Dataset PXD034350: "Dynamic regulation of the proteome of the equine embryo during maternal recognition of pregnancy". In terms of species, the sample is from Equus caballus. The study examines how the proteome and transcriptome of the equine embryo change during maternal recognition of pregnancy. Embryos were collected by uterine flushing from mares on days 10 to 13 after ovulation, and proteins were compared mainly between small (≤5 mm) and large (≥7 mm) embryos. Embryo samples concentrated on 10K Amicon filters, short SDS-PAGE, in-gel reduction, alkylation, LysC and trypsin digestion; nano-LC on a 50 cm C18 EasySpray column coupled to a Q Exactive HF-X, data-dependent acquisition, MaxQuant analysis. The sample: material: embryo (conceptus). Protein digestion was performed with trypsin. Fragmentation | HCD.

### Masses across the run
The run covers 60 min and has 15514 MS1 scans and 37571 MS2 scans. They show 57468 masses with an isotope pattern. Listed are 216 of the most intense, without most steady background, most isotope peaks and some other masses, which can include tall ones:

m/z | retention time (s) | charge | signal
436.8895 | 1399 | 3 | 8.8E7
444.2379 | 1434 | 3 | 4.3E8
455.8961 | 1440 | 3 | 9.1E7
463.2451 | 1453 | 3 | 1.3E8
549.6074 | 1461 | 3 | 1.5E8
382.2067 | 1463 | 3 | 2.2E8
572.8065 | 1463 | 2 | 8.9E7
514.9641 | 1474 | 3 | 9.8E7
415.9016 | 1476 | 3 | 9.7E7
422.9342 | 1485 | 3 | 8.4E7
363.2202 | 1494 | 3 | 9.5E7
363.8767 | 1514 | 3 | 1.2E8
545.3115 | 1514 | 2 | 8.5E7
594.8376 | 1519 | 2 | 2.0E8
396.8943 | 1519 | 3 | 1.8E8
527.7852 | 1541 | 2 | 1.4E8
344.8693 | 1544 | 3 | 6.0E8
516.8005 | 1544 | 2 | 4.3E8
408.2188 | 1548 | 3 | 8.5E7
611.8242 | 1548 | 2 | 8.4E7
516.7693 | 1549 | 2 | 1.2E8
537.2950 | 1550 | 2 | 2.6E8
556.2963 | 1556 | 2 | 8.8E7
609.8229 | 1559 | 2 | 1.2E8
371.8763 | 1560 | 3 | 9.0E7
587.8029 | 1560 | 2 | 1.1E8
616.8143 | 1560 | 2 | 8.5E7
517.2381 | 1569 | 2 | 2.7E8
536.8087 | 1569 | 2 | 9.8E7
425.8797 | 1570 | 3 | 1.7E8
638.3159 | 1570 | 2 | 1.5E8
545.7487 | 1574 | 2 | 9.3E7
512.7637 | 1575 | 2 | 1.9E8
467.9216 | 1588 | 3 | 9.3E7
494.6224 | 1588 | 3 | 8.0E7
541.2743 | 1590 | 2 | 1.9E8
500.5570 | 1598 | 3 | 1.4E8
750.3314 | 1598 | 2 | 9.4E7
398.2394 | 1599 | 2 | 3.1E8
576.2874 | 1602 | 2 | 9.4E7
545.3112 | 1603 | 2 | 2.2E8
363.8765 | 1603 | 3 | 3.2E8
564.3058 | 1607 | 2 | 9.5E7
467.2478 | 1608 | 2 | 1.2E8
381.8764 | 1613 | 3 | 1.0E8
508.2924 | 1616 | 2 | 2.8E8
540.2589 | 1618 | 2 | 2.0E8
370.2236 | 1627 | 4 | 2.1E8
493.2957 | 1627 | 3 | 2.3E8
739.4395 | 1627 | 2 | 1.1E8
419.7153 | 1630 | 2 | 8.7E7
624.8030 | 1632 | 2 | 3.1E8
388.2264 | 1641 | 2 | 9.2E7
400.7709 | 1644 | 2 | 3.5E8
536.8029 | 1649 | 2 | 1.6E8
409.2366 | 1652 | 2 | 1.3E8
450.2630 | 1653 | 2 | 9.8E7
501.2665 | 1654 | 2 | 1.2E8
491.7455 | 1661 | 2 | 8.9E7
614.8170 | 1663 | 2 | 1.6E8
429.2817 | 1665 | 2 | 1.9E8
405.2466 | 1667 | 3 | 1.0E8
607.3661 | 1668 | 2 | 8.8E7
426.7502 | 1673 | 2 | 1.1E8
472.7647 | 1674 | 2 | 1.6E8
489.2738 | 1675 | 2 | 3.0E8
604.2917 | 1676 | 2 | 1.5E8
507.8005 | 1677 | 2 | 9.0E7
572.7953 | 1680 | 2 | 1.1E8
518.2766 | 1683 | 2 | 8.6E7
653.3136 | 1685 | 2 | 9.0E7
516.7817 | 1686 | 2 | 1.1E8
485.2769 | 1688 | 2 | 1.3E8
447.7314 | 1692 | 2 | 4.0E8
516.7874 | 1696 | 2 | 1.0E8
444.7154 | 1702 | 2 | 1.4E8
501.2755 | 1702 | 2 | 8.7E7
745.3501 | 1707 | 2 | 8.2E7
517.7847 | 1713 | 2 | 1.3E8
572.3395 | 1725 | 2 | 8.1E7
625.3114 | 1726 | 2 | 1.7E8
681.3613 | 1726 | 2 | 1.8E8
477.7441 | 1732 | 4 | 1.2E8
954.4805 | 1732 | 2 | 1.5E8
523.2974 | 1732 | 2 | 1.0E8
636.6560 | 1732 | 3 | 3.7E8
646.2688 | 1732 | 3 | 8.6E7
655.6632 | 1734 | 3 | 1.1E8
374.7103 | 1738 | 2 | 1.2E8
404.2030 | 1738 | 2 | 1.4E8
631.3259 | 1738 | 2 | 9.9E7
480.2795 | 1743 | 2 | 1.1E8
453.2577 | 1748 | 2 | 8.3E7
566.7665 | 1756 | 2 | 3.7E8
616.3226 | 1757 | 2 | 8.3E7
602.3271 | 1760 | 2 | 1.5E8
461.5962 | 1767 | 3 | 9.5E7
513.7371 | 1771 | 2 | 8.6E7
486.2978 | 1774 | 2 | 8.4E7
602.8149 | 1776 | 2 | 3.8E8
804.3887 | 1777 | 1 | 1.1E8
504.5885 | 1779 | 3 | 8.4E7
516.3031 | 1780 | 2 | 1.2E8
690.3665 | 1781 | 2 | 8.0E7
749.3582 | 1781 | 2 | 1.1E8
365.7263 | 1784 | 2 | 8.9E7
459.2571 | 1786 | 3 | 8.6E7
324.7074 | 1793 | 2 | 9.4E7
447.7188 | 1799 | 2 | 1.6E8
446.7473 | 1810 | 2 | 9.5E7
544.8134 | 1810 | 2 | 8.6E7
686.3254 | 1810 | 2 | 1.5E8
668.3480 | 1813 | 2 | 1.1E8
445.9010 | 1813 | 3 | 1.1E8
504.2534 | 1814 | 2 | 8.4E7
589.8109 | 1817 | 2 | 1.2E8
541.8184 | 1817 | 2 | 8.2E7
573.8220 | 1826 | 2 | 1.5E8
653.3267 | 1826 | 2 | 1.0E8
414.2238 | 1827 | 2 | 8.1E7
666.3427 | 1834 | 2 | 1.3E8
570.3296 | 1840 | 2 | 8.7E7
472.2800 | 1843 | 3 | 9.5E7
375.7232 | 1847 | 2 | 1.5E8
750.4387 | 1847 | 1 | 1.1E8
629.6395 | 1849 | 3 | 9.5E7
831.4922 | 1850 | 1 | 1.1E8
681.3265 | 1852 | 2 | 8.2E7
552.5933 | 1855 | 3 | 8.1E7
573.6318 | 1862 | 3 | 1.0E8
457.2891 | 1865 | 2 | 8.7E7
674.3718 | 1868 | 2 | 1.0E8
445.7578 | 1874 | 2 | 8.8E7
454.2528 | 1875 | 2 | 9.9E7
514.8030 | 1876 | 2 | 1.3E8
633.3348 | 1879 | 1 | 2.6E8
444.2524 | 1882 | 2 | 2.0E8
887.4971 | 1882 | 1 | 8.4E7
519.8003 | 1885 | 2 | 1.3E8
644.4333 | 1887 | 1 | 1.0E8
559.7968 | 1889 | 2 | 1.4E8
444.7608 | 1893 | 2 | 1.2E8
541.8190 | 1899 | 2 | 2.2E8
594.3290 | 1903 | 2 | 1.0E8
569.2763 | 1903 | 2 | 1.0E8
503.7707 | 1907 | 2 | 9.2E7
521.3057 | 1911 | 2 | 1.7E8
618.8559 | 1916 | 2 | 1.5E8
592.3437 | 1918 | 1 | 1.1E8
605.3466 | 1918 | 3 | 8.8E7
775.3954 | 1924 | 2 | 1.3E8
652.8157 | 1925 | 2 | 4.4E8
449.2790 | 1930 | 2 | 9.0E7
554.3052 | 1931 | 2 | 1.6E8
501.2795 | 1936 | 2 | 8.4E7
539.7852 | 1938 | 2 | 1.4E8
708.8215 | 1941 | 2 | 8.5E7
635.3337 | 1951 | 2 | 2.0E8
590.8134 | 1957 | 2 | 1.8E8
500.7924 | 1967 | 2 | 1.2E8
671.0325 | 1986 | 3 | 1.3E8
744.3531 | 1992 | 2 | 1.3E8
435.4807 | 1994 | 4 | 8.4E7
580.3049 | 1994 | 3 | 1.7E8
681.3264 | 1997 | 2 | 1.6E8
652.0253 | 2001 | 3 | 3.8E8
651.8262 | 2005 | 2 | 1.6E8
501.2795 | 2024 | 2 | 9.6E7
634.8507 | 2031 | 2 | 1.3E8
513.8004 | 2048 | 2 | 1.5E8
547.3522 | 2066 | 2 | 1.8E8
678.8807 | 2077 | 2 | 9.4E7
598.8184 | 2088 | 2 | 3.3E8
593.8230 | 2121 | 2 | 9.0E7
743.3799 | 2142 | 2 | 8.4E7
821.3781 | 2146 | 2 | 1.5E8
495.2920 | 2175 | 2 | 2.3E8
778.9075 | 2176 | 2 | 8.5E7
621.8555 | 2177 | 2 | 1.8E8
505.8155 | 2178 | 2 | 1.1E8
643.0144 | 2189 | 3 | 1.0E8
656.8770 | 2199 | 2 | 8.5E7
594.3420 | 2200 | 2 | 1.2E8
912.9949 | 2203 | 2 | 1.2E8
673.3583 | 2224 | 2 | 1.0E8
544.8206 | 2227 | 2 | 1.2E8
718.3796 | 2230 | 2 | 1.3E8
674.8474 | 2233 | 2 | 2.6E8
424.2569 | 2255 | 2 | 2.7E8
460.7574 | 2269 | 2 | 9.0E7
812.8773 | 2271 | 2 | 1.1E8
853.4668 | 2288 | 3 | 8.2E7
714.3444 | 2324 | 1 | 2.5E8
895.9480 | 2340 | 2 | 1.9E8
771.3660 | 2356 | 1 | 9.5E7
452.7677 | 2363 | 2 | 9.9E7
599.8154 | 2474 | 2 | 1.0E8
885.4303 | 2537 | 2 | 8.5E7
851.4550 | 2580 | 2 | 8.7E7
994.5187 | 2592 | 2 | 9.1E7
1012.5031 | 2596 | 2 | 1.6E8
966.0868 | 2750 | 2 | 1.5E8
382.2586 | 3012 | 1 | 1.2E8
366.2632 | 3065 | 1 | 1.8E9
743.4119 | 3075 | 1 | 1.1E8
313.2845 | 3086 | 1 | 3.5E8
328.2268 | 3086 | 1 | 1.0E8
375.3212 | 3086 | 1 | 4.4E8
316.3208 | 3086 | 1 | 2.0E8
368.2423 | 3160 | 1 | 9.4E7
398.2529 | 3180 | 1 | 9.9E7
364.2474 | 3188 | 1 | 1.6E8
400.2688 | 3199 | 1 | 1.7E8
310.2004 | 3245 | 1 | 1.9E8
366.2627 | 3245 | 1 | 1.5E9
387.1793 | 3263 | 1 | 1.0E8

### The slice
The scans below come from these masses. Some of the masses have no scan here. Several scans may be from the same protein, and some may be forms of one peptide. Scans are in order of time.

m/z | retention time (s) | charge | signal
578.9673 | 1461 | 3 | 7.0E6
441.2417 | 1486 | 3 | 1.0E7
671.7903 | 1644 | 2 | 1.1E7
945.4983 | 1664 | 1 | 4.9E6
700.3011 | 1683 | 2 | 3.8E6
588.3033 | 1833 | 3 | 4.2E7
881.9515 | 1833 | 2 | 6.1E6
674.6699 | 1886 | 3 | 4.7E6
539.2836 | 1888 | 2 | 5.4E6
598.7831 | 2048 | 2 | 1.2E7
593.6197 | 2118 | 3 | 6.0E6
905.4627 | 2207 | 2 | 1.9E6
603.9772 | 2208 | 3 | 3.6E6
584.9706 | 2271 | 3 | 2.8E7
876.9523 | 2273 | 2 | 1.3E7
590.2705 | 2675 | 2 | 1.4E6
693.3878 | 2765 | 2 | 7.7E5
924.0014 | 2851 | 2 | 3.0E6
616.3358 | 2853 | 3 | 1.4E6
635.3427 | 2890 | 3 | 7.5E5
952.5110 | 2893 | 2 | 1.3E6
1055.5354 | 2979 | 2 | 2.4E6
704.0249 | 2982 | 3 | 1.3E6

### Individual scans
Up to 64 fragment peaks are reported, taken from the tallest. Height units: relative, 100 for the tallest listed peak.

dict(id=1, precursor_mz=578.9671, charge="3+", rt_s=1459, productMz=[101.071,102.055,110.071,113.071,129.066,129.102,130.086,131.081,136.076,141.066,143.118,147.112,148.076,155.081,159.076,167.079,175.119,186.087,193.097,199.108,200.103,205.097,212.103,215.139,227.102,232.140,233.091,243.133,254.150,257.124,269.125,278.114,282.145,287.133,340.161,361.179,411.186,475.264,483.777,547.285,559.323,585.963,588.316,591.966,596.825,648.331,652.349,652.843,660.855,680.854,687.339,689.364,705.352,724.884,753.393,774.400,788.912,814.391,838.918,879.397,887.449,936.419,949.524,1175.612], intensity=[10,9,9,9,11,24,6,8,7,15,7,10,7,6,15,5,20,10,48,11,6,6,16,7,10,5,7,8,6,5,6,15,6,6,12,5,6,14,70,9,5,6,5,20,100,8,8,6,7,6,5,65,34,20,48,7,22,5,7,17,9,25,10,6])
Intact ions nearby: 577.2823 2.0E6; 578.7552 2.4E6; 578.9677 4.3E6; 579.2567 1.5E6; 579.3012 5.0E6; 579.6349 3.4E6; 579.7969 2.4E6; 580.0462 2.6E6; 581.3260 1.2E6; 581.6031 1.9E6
Hits:
1) GTAGAGQPEPGPRPTSVR, very high
Source protein: Enoyl-CoA hydratase domain-containing protein 3, mitochondrial (ECHDC3, A0A5F5PHP4)
Annotation: imm Q = 101.071 | imm E = 102.055 | internal AG = 129.066 | a2 = 131.081 | b2-18 = 141.066 | internal PG = 155.081 | b2 = 159.076 | y1 = 175.119 | internal GQ = 186.087 | internal PT = 199.108 | internal AGA = 200.103 | b3-18 = 212.103 | internal PE = 227.102 | internal AGQ = 257.124 | b4-18 = 269.125 | b4 = 287.133 | b5-18 = 340.161 | y9-17^2 = 475.264 | y9^2 = 483.777 | y5 = 559.323 | y11-17^2 = 588.316 | y11^2 = 596.825 | y12^2 = 660.855 | y13-17^2 = 680.854 | y13^2 = 689.364 | y14^2 = 724.884 | y15^2 = 753.393 | y16^2 = 788.912 | y9-17 = 949.524 | y11-17 = 1175.612

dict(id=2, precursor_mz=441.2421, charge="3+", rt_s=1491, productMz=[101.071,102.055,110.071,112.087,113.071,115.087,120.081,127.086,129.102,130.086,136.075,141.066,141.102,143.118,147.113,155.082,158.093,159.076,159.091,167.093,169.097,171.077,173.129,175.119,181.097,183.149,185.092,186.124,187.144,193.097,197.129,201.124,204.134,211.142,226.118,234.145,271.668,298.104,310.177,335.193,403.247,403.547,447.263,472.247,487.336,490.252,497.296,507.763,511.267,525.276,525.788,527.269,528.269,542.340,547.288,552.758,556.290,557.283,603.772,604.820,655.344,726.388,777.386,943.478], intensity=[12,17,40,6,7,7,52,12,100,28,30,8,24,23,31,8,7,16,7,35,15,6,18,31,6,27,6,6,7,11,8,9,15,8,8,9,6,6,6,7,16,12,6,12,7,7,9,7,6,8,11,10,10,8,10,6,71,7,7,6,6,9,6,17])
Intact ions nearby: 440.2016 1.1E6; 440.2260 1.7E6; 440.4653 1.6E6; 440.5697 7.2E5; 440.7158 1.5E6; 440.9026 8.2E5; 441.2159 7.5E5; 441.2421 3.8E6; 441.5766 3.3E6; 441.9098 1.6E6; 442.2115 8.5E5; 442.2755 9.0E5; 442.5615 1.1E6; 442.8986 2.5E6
Hits:
1) LPPAPRPEETSK, very high
Source protein: SET nuclear proto-oncogene (SET, F6XAY6)
Annotation: imm E = 102.055 | imm R-17 = 112.087 | y1-18 = 129.102 | y1-17 = 130.086 | y1 = 147.113 | y3-18^2 = 159.091 | a2 = 183.149 | b2 = 211.142 | y2 = 234.145 | y3 = 335.193 | y11^3 = 403.547 | y8^2 = 472.247 | y9^2 = 507.763 | y10-18^2 = 547.288 | y10^2 = 556.290 | y11^2 = 604.820 | y8 = 943.478

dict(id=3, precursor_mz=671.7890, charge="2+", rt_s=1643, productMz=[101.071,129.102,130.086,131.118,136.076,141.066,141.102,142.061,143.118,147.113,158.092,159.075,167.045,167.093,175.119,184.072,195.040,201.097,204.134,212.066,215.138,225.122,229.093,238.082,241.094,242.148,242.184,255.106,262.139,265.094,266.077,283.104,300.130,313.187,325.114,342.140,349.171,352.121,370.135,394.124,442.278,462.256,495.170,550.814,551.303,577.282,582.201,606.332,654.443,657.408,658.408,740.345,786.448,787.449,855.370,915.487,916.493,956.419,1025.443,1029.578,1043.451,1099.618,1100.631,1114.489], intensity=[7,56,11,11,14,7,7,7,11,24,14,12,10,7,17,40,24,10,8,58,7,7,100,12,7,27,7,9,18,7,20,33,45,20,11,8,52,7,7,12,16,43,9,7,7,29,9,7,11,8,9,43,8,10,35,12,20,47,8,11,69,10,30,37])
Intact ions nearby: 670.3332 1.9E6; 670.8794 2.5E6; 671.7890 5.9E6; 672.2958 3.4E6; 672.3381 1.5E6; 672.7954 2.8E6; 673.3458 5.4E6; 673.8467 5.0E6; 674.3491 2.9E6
Hits:
1) NNASTDYDLSDK, very high
Source protein: Large ribosomal subunit protein uL3 (RPL3, F6UUX5)
Annotation: y1-18 = 129.102 | y1-17 = 130.086 | imm Y = 136.076 | internal AS-18 = 141.066 | y1 = 147.113 | internal AS = 159.075 | a2 = 201.097 | b2-17 = 212.066 | b2 = 229.093 | y2 = 262.139 | b3-17 = 283.104 | b3 = 300.130 | y3 = 349.171 | b4-17 = 370.135 | internal DYD = 394.124 | y4 = 462.256 | internal TDYD = 495.170 | y5 = 577.282 | y6 = 740.345 | y7 = 855.370 | y8 = 956.419 | y9-18 = 1025.443 | y9 = 1043.451 | y10 = 1114.489

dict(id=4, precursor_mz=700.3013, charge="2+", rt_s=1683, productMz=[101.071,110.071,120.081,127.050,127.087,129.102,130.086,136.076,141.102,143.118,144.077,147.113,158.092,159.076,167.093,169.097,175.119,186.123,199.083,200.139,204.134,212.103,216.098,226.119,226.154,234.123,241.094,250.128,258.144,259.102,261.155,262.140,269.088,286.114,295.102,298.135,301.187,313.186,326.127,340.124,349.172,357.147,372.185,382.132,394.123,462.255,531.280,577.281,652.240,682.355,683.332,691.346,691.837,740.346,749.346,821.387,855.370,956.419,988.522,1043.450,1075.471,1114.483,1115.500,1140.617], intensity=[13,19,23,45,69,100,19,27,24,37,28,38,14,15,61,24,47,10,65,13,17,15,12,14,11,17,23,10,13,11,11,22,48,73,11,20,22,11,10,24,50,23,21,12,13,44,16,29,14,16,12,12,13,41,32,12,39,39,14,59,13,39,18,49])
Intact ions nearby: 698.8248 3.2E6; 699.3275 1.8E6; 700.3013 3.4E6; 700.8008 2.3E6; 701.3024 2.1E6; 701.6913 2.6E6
Against scan 3, this peptide measures about 57.02 Da heavier. The peaks in common include scan 3's y3, y4, y5, y6, y7, y8, y9 and y10. Moved by the same mass: scan 3's b2 to 286.114, b3 to 357.147.
Hits:
1) [Carbamidomethyl]-NNASTDYDLSDK, low
Source protein: Large ribosomal subunit protein uL3 (RPL3, F6UUX5), if the peptide is right
Annotation: y1-18 = 129.102 | y1-17 = 130.086 | imm Y = 136.076 | a1 = 144.077 | y1 = 147.113 | y2 = 262.140 | b2-17 = 269.088 | b2 = 286.114 | b3-17 = 340.124 | y3 = 349.172 | b3 = 357.147 | internal DYD = 394.123 | y4 = 462.255 | y5 = 577.281 | y6 = 740.346 | y7 = 855.370 | y8 = 956.419 | y9 = 1043.450 | y10 = 1114.483

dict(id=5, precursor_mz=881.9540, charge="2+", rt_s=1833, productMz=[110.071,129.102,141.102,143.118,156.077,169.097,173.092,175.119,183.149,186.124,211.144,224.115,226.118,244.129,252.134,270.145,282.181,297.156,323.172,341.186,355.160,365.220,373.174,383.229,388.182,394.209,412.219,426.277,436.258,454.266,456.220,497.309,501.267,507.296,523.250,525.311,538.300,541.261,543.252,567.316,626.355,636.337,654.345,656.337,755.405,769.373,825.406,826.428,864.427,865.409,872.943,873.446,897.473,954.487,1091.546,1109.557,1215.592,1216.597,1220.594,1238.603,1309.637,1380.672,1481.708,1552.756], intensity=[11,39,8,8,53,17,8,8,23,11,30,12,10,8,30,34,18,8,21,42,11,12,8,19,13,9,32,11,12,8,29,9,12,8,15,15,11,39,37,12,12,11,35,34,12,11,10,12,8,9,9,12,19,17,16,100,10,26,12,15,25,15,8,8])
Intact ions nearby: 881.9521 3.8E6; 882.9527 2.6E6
Hits:
1) LPATAAEPDAAVLSN[Deamidated]GKH, very high
Source protein: Hydroxymethylglutaryl-CoA synthase (HMGCS1, A0A9L0R3B1)
Annotation: imm H = 110.071 | internal PA-28 = 141.102 | y1 = 156.077 | internal PA = 169.097 | internal AT = 173.092 | a2 = 183.149 | internal GK = 186.124 | b2 = 211.144 | internal ATA-18 = 226.118 | internal ATA = 244.129 | internal PAT-18 = 252.134 | internal PAT = 270.145 | b3 = 282.181 | internal PDAA = 355.160 | b4-18 = 365.220 | internal TAAE = 373.174 | b4 = 383.229 | internal SN[Deamidated]GK = 388.182 | internal PATAA = 412.219 | b5-18 = 436.258 | b5 = 454.266 | y4 = 456.220 | b6-18 = 507.296 | internal PATAAE = 541.261 | y5 = 543.252 | internal PDAAVL = 567.316 | a7 = 626.355 | b7-18 = 636.337 | b7 = 654.345 | y6 = 656.337 | y7 = 755.405 | y17^2 = 825.406 | prec-18^2 = 872.943 | prec-17^2 = 873.446 | y9 = 897.473 | y11-18 = 1091.546 | y11 = 1109.557 | y12-18 = 1220.594 | y12 = 1238.603 | y13 = 1309.637 | y14 = 1380.672 | y15 = 1481.708 | y16 = 1552.756

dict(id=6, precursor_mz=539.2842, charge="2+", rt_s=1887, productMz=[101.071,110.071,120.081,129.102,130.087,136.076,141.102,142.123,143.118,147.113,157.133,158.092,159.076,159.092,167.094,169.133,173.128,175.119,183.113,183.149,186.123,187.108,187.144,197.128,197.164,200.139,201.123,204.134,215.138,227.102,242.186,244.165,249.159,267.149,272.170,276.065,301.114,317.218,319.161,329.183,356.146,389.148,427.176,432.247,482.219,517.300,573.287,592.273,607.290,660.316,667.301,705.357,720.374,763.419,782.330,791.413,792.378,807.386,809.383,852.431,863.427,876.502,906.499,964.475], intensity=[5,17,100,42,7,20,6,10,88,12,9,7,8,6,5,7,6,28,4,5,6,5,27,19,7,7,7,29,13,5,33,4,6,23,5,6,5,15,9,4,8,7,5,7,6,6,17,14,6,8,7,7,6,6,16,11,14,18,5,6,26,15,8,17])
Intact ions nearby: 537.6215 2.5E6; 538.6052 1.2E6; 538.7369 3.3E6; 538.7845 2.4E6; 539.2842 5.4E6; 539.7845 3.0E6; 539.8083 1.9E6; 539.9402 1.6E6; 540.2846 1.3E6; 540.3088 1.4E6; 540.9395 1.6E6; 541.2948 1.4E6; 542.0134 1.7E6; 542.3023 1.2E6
Hits:
1) ITASLC[Carbamidomethyl]D[Carbamidomethyl]LK, low
Source protein: Hydroxymethylglutaryl-CoA synthase (HMGCS1, A0A9L0R3B1), if the peptide is right
Annotation: y1-18 = 129.102 | y1-17 = 130.087 | y1 = 147.113 | a2 = 187.144 | b2-18 = 197.128 | b2 = 215.138 | y2-18 = 242.186 | y3 = 432.247 | y4 = 592.273 | y5 = 705.357 | y7 = 863.427 | y8 = 964.475

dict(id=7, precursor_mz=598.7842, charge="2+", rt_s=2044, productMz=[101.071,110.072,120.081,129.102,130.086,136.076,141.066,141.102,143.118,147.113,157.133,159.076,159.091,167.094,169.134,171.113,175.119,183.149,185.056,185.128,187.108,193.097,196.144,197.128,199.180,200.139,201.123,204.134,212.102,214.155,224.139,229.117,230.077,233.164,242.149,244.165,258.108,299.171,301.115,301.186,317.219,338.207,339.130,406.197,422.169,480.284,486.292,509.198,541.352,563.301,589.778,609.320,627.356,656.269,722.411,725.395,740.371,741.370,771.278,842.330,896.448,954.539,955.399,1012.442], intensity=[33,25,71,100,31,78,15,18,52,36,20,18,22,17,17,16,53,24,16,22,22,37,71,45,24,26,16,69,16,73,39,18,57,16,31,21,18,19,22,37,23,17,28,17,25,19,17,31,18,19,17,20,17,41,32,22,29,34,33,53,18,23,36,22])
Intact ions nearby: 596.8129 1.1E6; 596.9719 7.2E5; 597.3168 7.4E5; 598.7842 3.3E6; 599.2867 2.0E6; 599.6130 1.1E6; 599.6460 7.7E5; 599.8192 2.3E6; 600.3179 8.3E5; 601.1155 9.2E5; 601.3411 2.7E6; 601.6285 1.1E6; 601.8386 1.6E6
Hits:
1) QLLADFSC[Carbamidomethyl]DK, very high
Source protein: protein-glutamine gamma-glutamyltransferase (TGM3, F6YMM5)
Annotation: a1 = 101.071 | imm F = 120.081 | y1-18 = 129.102 | y1-17 = 130.086 | y1 = 147.113 | a2 = 214.155 | b2-18 = 224.139 | b2 = 242.149 | b3-17 = 338.207 | y3 = 422.169 | y4 = 509.198 | prec-18^2 = 589.778 | y5 = 656.269 | y7 = 842.330

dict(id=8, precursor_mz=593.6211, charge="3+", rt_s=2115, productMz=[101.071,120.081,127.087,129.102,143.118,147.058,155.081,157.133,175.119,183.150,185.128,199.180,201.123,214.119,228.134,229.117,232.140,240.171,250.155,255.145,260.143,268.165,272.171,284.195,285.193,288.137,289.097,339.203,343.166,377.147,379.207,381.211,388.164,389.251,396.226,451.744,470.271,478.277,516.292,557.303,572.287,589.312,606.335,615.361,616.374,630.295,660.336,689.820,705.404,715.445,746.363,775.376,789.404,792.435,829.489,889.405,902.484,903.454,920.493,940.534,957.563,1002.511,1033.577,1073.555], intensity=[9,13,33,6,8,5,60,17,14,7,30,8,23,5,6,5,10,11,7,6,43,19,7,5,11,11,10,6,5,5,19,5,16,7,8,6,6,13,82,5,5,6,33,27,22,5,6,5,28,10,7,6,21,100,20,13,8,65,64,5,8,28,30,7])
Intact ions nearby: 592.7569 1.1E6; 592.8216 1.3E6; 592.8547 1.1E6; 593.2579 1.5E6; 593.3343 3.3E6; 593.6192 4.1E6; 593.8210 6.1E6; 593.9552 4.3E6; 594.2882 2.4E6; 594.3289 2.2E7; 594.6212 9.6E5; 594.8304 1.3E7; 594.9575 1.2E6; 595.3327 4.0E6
Hits:
1) [Carbamyl]-MLLNDFLNDQNRDK, very low
Source protein: Hydroxymethylglutaryl-CoA synthase (HMGCS1, A0A9L0R3B1), if the peptide is right
Annotation: imm Q = 101.071 | imm F = 120.081 | y1-18 = 129.102 | a1 = 147.058 | a2 = 260.143 | b2 = 288.137 | b5 = 630.295 | y5 = 660.336 | y11^2 = 689.820 | y12^2 = 746.363 | y6 = 775.376 | y7 = 889.405 | y8 = 1002.511

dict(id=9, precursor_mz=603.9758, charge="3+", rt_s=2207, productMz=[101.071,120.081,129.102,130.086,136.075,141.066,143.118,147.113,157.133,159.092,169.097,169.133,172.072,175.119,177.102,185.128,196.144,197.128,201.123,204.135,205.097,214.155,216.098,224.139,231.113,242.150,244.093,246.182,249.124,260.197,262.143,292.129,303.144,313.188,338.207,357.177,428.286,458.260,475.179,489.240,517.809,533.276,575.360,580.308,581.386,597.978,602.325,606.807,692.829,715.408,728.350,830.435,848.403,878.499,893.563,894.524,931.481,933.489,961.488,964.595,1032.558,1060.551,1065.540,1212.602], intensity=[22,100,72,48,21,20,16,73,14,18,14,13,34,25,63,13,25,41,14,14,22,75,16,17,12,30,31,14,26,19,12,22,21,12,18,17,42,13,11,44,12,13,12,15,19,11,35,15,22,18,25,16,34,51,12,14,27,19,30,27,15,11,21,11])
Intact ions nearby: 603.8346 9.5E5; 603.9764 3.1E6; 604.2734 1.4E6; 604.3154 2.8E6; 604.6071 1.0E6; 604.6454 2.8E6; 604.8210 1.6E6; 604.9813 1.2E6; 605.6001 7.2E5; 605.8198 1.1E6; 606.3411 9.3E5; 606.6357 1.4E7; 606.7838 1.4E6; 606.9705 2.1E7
Hits:
1) QLLAD[Carbamidomethyl]FSC[Carbamidomethyl]DKFPAIK, high
Source protein: protein-glutamine gamma-glutamyltransferase (TGM3, F6YMM5)
Annotation: a1 = 101.071 | imm F = 120.081 | y1-18 = 129.102 | y1-17 = 130.086 | y1 = 147.113 | a2 = 214.155 | b2-18 = 224.139 | b2 = 242.150 | y2 = 260.197 | b3-17 = 338.207 | internal LAD[Carbamidomethyl] = 357.177 | y4 = 428.286 | y9^2 = 533.276 | y5 = 575.360 | b5-18 = 580.308 | prec-18^3 = 597.978 | y10^2 = 606.807 | y11^2 = 692.829 | y12^2 = 728.350 | y8-17 = 961.488 | y9 = 1065.540 | y10 = 1212.602

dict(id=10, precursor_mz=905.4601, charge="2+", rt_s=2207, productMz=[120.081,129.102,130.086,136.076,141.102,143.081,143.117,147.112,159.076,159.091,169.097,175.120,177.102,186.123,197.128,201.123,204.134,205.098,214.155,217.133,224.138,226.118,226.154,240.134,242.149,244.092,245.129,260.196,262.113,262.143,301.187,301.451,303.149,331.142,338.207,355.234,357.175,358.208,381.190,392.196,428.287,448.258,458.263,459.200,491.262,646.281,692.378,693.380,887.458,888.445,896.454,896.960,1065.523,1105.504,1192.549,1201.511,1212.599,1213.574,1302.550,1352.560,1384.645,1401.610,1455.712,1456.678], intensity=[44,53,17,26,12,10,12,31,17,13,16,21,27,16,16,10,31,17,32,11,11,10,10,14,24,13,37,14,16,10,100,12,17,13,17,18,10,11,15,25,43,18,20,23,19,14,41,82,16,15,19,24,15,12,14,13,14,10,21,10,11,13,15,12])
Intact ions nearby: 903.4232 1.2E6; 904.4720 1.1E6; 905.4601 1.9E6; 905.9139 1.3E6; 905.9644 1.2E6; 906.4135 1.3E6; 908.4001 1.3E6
The same neutral mass as scan 9, in a different charge state and at about the same time. Shared peaks include scan 9's b2, y1, y2, y4, y9 and y10.
Hits:
1) QLLAD[Carbamidomethyl]FSC[Carbamidomethyl]DKFPAIK, high
Source protein: protein-glutamine gamma-glutamyltransferase (TGM3, F6YMM5)
Annotation: imm F = 120.081 | y1-18 = 129.102 | y1-17 = 130.086 | y1 = 147.112 | a2 = 214.155 | b2-18 = 224.138 | b2 = 242.149 | y2 = 260.196 | b3-17 = 338.207 | b3 = 355.234 | internal LAD[Carbamidomethyl] = 357.175 | y4 = 428.287 | prec-18^2 = 896.454 | prec-17^2 = 896.960 | y9 = 1065.523 | y10 = 1212.599 | y11 = 1384.645 | y12 = 1455.712

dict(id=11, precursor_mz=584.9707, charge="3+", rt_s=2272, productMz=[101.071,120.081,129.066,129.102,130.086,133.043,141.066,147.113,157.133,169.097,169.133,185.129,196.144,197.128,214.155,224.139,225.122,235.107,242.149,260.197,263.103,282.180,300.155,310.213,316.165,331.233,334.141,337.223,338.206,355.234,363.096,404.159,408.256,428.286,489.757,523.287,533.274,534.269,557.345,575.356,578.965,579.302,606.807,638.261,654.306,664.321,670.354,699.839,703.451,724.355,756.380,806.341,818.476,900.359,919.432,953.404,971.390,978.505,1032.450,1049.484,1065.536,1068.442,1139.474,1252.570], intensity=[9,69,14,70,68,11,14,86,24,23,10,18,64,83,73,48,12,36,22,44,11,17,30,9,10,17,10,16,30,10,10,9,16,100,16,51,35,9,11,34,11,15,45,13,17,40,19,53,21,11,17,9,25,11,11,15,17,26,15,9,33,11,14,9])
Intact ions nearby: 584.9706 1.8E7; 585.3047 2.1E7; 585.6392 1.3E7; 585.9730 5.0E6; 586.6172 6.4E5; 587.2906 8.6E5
Compared with scan 9, the neutral mass is about 57.02 Da lighter. Recurring here: that scan's b2, y1, y2, y4, y5, y9, y9^2 and y10^2. Shifted by that mass, divided by the ion's charge: scan 9's y11^2 to 664.321, y12^2 to 699.839.
Hits:
1) QLLADFSC[Carbamidomethyl]DKFPAIK, very high
Source protein: protein-glutamine gamma-glutamyltransferase (TGM3, F6YMM5)
Annotation: a1 = 101.071 | imm F = 120.081 | y1-18 = 129.102 | y1-17 = 130.086 | imm C(cam) = 133.043 | y1 = 147.113 | internal LA-28 = 157.133 | internal PA = 169.097 | internal LA = 185.129 | a2 = 214.155 | b2-18 = 224.139 | b2-17 = 225.122 | internal FS = 235.107 | b2 = 242.149 | y2 = 260.197 | internal DF = 263.103 | internal PAI = 282.180 | internal LAD = 300.155 | internal FPA = 316.165 | y3 = 331.233 | internal ADF = 334.141 | b3-18 = 337.223 | b3-17 = 338.206 | b3 = 355.234 | internal SC[Carbamidomethyl]D = 363.096 | internal C[Carbamidomethyl]DK = 404.159 | b4-18 = 408.256 | y4 = 428.286 | y8^2 = 489.757 | b5-18 = 523.287 | y9^2 = 533.274 | y5 = 575.356 | prec-18^3 = 578.965 | prec-18^3 13C = 579.302 | y10^2 = 606.807 | b11-18^2 = 654.306 | y11^2 = 664.321 | b6-18 = 670.354 | y12^2 = 699.839 | y6 = 703.451 | y13^2 = 756.380 | y7 = 818.476 | y8 = 978.505 | b9-18 = 1032.450 | y9 = 1065.536

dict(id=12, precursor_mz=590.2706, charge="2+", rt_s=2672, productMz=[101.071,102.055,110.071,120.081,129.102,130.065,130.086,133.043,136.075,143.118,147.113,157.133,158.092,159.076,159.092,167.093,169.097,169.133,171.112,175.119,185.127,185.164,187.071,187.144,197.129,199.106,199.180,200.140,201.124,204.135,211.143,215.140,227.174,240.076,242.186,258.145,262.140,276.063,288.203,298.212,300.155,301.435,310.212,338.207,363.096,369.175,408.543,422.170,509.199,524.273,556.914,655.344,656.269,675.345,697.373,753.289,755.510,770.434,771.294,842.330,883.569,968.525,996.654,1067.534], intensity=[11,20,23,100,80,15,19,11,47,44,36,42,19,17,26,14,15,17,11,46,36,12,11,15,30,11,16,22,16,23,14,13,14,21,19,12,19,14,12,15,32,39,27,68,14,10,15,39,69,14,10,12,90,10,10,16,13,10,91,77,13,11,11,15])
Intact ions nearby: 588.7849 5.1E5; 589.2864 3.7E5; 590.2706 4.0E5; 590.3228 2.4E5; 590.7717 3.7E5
Against scan 7, the neutral mass is about 17.03 Da lighter. Recurring here: that scan's y1, y3, y4, y5 and y7.
Hits:
1) [Gln->pyro-Glu]-QLLADFSC[Carbamidomethyl]DK, very high
Source protein: protein-glutamine gamma-glutamyltransferase (TGM3, F6YMM5)
Annotation: imm Q = 101.071 | imm F = 120.081 | y1-18 = 129.102 | y1-17 = 130.086 | imm C(cam) = 133.043 | y1 = 147.113 | internal LA-28 = 157.133 | internal AD-28 = 159.076 | internal LA = 185.127 | internal AD = 187.071 | a2 = 197.129 | internal LL-28 = 199.180 | internal LL = 227.174 | y2 = 262.140 | internal C[Carbamidomethyl]D = 276.063 | internal LLA = 298.212 | internal LAD = 300.155 | a3 = 310.212 | b3 = 338.207 | internal SC[Carbamidomethyl]D = 363.096 | y3 = 422.170 | y4 = 509.199 | b5 = 524.273 | y5 = 656.269 | y6-18 = 753.289 | y6 = 771.294 | y7 = 842.330

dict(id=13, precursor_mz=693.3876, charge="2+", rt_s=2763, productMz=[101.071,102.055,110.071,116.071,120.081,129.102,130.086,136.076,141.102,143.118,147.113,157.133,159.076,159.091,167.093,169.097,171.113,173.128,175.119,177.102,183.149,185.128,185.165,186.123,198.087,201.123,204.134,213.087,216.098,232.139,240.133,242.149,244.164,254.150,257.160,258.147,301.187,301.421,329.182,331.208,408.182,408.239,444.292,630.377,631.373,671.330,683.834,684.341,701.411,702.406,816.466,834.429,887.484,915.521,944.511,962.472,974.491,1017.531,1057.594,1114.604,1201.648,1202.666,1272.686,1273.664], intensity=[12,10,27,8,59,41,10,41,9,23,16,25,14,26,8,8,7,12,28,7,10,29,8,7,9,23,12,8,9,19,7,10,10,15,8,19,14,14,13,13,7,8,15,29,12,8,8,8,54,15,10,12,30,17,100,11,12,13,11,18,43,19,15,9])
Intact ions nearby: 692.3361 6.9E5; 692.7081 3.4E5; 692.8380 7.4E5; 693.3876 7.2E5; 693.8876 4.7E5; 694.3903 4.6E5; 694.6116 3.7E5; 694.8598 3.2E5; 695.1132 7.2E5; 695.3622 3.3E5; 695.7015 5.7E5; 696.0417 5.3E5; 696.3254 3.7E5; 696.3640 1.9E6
Hits:
1) IASGLGWAWIVGR, very high
Source protein: Glutathione S-transferase 3, mitochondrial (MGST3, F6Z037)
Annotation: internal GL-28 = 143.118 | a2 = 157.133 | internal AS = 159.076 | imm W = 159.091 | internal GL = 171.113 | y1 = 175.119 | b2 = 185.128 | internal ASG-18 = 198.087 | internal ASG = 216.098 | y2 = 232.139 | internal SGL-18 = 240.133 | a3 = 244.164 | b3-18 = 254.150 | internal SGL = 258.147 | a4 = 301.187 | b4 = 329.182 | y3 = 331.208 | y4 = 444.292 | y5 = 630.377 | y6 = 701.411 | y7 = 887.484 | y8 = 944.511 | y9 = 1057.594 | y10 = 1114.604 | y11 = 1201.648 | y12 = 1272.686

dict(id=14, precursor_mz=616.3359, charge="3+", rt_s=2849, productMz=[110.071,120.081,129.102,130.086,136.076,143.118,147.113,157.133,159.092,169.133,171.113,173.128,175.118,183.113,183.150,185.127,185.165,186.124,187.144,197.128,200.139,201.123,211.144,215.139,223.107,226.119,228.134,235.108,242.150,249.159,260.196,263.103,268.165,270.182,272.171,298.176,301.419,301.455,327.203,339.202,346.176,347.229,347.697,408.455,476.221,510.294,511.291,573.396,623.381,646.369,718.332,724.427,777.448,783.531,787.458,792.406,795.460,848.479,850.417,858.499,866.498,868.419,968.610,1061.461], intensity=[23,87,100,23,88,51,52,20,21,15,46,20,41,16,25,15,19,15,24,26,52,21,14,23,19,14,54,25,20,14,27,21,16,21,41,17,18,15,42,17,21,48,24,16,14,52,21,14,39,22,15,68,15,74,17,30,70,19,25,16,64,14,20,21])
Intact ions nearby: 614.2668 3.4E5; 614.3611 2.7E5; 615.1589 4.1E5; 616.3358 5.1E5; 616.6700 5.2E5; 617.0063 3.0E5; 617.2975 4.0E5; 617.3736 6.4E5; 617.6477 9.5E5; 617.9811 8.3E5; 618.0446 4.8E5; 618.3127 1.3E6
Hits:
1) IGVFSYGSGLAATLYSLK, very high
Source protein: Hydroxymethylglutaryl-CoA synthase (HMGCS1, A0A9L0R3B1)
Annotation: imm F = 120.081 | y1-18 = 129.102 | y1-17 = 130.086 | imm Y = 136.076 | a2 = 143.118 | y1 = 147.113 | internal LA-28 = 157.133 | b2 = 171.113 | internal SL-28 = 173.128 | internal SL-18 = 183.113 | internal LA = 185.127 | internal TL-28 = 187.144 | internal TL-18 = 197.128 | internal SL = 201.123 | internal TL = 215.139 | internal FS = 235.108 | internal GLA = 242.150 | y2 = 260.196 | b3 = 270.182 | y3 = 347.229 | y4 = 510.294 | y5 = 623.381 | y6 = 724.427 | y7-18 = 777.448 | y7 = 795.460 | y8-18 = 848.479 | b9-18 = 850.417 | y8 = 866.498 | b9 = 868.419

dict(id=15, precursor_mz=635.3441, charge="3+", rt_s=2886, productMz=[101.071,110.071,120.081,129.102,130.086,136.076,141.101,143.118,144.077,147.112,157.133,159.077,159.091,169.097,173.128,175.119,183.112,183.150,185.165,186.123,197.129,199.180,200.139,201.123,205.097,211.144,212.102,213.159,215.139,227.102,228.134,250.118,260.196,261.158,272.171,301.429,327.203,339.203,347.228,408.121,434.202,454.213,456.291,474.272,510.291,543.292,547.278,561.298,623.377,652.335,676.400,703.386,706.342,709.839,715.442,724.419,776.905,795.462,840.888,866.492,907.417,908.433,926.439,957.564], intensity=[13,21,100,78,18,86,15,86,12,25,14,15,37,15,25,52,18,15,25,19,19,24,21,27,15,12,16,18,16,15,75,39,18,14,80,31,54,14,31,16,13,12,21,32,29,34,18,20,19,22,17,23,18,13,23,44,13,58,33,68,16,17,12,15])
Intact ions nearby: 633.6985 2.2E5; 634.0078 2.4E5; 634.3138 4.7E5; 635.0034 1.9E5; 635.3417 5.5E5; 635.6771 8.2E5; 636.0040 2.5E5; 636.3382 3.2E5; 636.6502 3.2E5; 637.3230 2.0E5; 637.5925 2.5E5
Relative to scan 14, the neutral mass is about 57.02 Da heavier. Recurring here: that scan's y1, y2, y3, y4, y5, y6, y7 and y8. Shifted by that mass: that scan's b2 to 228.134, b3 to 327.203.
Hits:
1) [Carbamidomethyl]-IGVFSYGSGLAATLYSLK, moderate
Source protein: Hydroxymethylglutaryl-CoA synthase (HMGCS1, A0A9L0R3B1), if the peptide is right
Annotation: imm F = 120.081 | y1-18 = 129.102 | y1-17 = 130.086 | imm Y = 136.076 | a1 = 143.118 | y1 = 147.112 | internal SL-28 = 173.128 | internal SL-18 = 183.112 | internal TL-18 = 197.129 | a2 = 200.139 | internal SL = 201.123 | internal TL = 215.139 | b2 = 228.134 | y2 = 260.196 | b3 = 327.203 | y3 = 347.228 | b4 = 474.272 | y4 = 510.291 | b5-18 = 543.292 | b5 = 561.298 | y5 = 623.377 | b6-18 = 706.342 | y6 = 724.419 | y7 = 795.462 | y8 = 866.492 | b9-18 = 907.417

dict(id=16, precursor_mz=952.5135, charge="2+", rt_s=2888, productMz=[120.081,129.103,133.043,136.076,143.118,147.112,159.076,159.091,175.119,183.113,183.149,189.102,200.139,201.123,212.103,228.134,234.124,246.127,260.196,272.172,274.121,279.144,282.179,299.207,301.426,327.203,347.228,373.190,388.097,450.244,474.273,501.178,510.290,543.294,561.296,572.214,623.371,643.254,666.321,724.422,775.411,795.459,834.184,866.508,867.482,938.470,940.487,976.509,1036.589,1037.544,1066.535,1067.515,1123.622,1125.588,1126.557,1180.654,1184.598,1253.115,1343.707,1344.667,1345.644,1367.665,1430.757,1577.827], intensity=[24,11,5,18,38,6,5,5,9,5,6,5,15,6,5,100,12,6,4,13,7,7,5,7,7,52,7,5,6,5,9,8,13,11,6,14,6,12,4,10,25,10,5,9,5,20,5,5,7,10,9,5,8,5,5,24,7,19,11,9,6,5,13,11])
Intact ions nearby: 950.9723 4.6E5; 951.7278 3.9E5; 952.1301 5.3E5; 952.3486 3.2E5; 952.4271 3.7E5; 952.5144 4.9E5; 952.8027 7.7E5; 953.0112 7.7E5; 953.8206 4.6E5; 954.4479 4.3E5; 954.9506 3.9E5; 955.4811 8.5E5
Compared with scan 14, the neutral mass is about 57.03 Da heavier. The peaks in common include scan 14's y1, y2, y3, y4, y5, y6, y7 and y8. Shifted by that mass: scan 14's b2 to 228.134, b3 to 327.203.
Hits:
1) [Carbamidomethyl]-IGVFSYGSGLAATLYSLK, moderate
Source protein: Hydroxymethylglutaryl-CoA synthase (HMGCS1, A0A9L0R3B1), if the peptide is right
Annotation: imm F = 120.081 | y1-18 = 129.103 | imm Y = 136.076 | a1 = 143.118 | y1 = 147.112 | internal SL-18 = 183.113 | a2 = 200.139 | internal SL = 201.123 | b2 = 228.134 | y2 = 260.196 | a3 = 299.207 | b3 = 327.203 | y3 = 347.228 | b4 = 474.273 | y4 = 510.290 | b5-18 = 543.294 | b5 = 561.296 | y5 = 623.371 | y6 = 724.422 | y7 = 795.459 | y8 = 866.508 | y10 = 1036.589 | y11 = 1123.622 | y12 = 1180.654 | y13 = 1343.707 | y14 = 1430.757 | y15 = 1577.827

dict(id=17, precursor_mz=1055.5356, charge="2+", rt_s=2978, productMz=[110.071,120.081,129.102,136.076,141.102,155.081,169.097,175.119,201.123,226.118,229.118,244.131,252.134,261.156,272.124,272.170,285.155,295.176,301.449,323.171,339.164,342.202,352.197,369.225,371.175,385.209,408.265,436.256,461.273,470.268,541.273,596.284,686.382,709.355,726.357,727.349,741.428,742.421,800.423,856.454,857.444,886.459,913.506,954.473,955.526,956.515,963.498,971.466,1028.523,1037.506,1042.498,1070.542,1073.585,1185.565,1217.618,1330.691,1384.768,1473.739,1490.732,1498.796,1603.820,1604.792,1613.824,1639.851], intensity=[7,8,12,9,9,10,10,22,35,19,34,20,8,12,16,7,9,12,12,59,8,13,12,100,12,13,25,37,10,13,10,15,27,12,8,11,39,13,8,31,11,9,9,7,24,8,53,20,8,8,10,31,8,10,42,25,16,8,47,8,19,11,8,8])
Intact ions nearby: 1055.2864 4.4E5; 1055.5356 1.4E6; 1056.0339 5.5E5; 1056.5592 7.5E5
Hits:
1) [Acetyl]-AAPGPALC[Carbamidomethyl]LFDVDGTLTPPR, very high
Source protein: Phosphomannomutase (PMM2, A0A9L0S2J6)
Annotation: imm F = 120.081 | internal AP-28 = 141.102 | internal PG = 155.081 | internal AP = 169.097 | y1 = 175.119 | internal APG = 226.118 | internal PGP = 252.134 | internal VDG = 272.124 | y2 = 272.170 | internal APGP = 323.171 | b4 = 339.164 | y3-17 = 352.197 | y3 = 369.225 | internal PGPAL = 436.256 | y4 = 470.268 | internal PGPALC[Carbamidomethyl] = 596.284 | y7 = 741.428 | y8 = 856.454 | y16^2 = 886.459 | y9 = 955.526 | y18^2 = 963.498 | y10 = 1070.542 | y11 = 1217.618 | y12 = 1330.691 | y13 = 1490.732 | y14 = 1603.820

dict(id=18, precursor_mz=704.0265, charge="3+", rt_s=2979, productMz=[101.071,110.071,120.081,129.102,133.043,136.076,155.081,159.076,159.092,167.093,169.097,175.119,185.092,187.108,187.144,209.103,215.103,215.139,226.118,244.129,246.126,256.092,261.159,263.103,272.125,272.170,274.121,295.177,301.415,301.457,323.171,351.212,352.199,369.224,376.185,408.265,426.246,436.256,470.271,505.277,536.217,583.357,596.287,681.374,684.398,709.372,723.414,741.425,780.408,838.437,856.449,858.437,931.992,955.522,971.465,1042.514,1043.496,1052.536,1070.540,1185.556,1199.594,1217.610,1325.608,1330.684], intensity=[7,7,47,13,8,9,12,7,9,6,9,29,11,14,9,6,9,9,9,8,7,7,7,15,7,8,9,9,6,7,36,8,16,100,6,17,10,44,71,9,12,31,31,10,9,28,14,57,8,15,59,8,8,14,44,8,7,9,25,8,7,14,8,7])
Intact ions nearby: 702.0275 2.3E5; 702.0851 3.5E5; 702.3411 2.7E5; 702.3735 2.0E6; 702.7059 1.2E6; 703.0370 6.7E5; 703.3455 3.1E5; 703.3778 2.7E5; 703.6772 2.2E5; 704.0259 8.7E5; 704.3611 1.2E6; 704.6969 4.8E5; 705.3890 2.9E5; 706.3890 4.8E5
The same neutral mass as scan 17, in a different charge state and at about the same time. Recurring here: that scan's y3, y4, y7, y8, y9, y10, y11 and y12.
Hits:
1) [Acetyl]-AAPGPALC[Carbamidomethyl]LFDVDGTLTPPR, very high
Source protein: Phosphomannomutase (PMM2, A0A9L0S2J6)
Annotation: imm F = 120.081 | imm C(cam) = 133.043 | internal PG = 155.081 | internal GT = 159.076 | internal AP = 169.097 | y1 = 175.119 | b2 = 185.092 | internal DV-28 = 187.108 | internal TL-28 = 187.144 | internal DV = 215.103 | internal TL = 215.139 | internal APG = 226.118 | internal LC[Carbamidomethyl]-28 = 246.126 | internal LF = 261.159 | internal FD = 263.103 | internal VDG = 272.125 | y2 = 272.170 | internal LC[Carbamidomethyl] = 274.121 | internal APGP = 323.171 | y3-18 = 351.212 | y3-17 = 352.199 | y3 = 369.224 | internal LFD = 376.185 | internal PGPAL = 436.256 | y4 = 470.271 | internal C[Carbamidomethyl]LFD = 536.217 | y5 = 583.357 | internal PGPALC[Carbamidomethyl] = 596.287 | y6 = 684.398 | y7-18 = 723.414 | y7 = 741.425 | y8-18 = 838.437 | y8 = 856.449 | y9 = 955.522 | y10-18 = 1052.536 | y10 = 1070.540 | y11-18 = 1199.594 | y11 = 1217.610 | y12 = 1330.684

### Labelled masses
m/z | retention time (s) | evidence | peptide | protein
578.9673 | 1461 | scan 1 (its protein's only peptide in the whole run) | GTAGAGQPEPGPRPTSVR | ECHDC3 (rests on one peptide)
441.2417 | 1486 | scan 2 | LPPAPRPEETSK | SET
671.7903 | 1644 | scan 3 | NNASTDYDLSDK | RPL3
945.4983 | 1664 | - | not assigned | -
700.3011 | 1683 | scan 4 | [Carbamidomethyl]-NNASTDYDLSDK (uncertain) | RPL3, if the peptide is right
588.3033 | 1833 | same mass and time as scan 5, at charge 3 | LPATAAEPDAAVLSN[Deamidated]GKH | HMGCS1
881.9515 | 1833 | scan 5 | LPATAAEPDAAVLSN[Deamidated]GKH | HMGCS1
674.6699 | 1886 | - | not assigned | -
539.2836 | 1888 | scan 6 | ITASLC[Carbamidomethyl]D[Carbamidomethyl]LK (only a guess) | HMGCS1, if the peptide is right
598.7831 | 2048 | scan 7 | QLLADFSC[Carbamidomethyl]DK | TGM3
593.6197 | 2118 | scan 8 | [Carbamyl]-MLLNDFLNDQNRDK (only a guess) | HMGCS1, if the peptide is right
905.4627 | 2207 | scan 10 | QLLAD[Carbamidomethyl]FSC[Carbamidomethyl]DKFPAIK | TGM3
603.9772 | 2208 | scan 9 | QLLAD[Carbamidomethyl]FSC[Carbamidomethyl]DKFPAIK | TGM3
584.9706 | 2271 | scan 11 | QLLADFSC[Carbamidomethyl]DKFPAIK | TGM3
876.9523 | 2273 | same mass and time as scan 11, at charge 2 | QLLADFSC[Carbamidomethyl]DKFPAIK | TGM3
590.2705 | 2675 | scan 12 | [Gln->pyro-Glu]-QLLADFSC[Carbamidomethyl]DK | TGM3
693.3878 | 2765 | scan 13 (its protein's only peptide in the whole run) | IASGLGWAWIVGR | MGST3 (rests on one peptide)
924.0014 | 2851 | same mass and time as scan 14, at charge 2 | IGVFSYGSGLAATLYSLK | HMGCS1
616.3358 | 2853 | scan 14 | IGVFSYGSGLAATLYSLK | HMGCS1
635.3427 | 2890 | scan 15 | [Carbamidomethyl]-IGVFSYGSGLAATLYSLK (uncertain) | HMGCS1, if the peptide is right
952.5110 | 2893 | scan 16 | [Carbamidomethyl]-IGVFSYGSGLAATLYSLK (uncertain) | HMGCS1, if the peptide is right
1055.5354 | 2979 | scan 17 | [Acetyl]-AAPGPALC[Carbamidomethyl]LFDVDGTLTPPR | PMM2
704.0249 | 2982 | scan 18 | [Acetyl]-AAPGPALC[Carbamidomethyl]LFDVDGTLTPPR | PMM2

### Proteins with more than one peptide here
- Scans 5 and 14: 2 peptides of Hydroxymethylglutaryl-CoA synthase (HMGCS1, A0A9L0R3B1). These scans cover residues 416-433 and 549-566 of its 566 residues. Scans 6, 8, 15 and 16 may belong here too.
- Scans 7, 9, 10, 11 and 12: 2 peptides of protein-glutamine gamma-glutamyltransferase (TGM3, F6YMM5). These scans cover residues 671-685 of its 694 residues.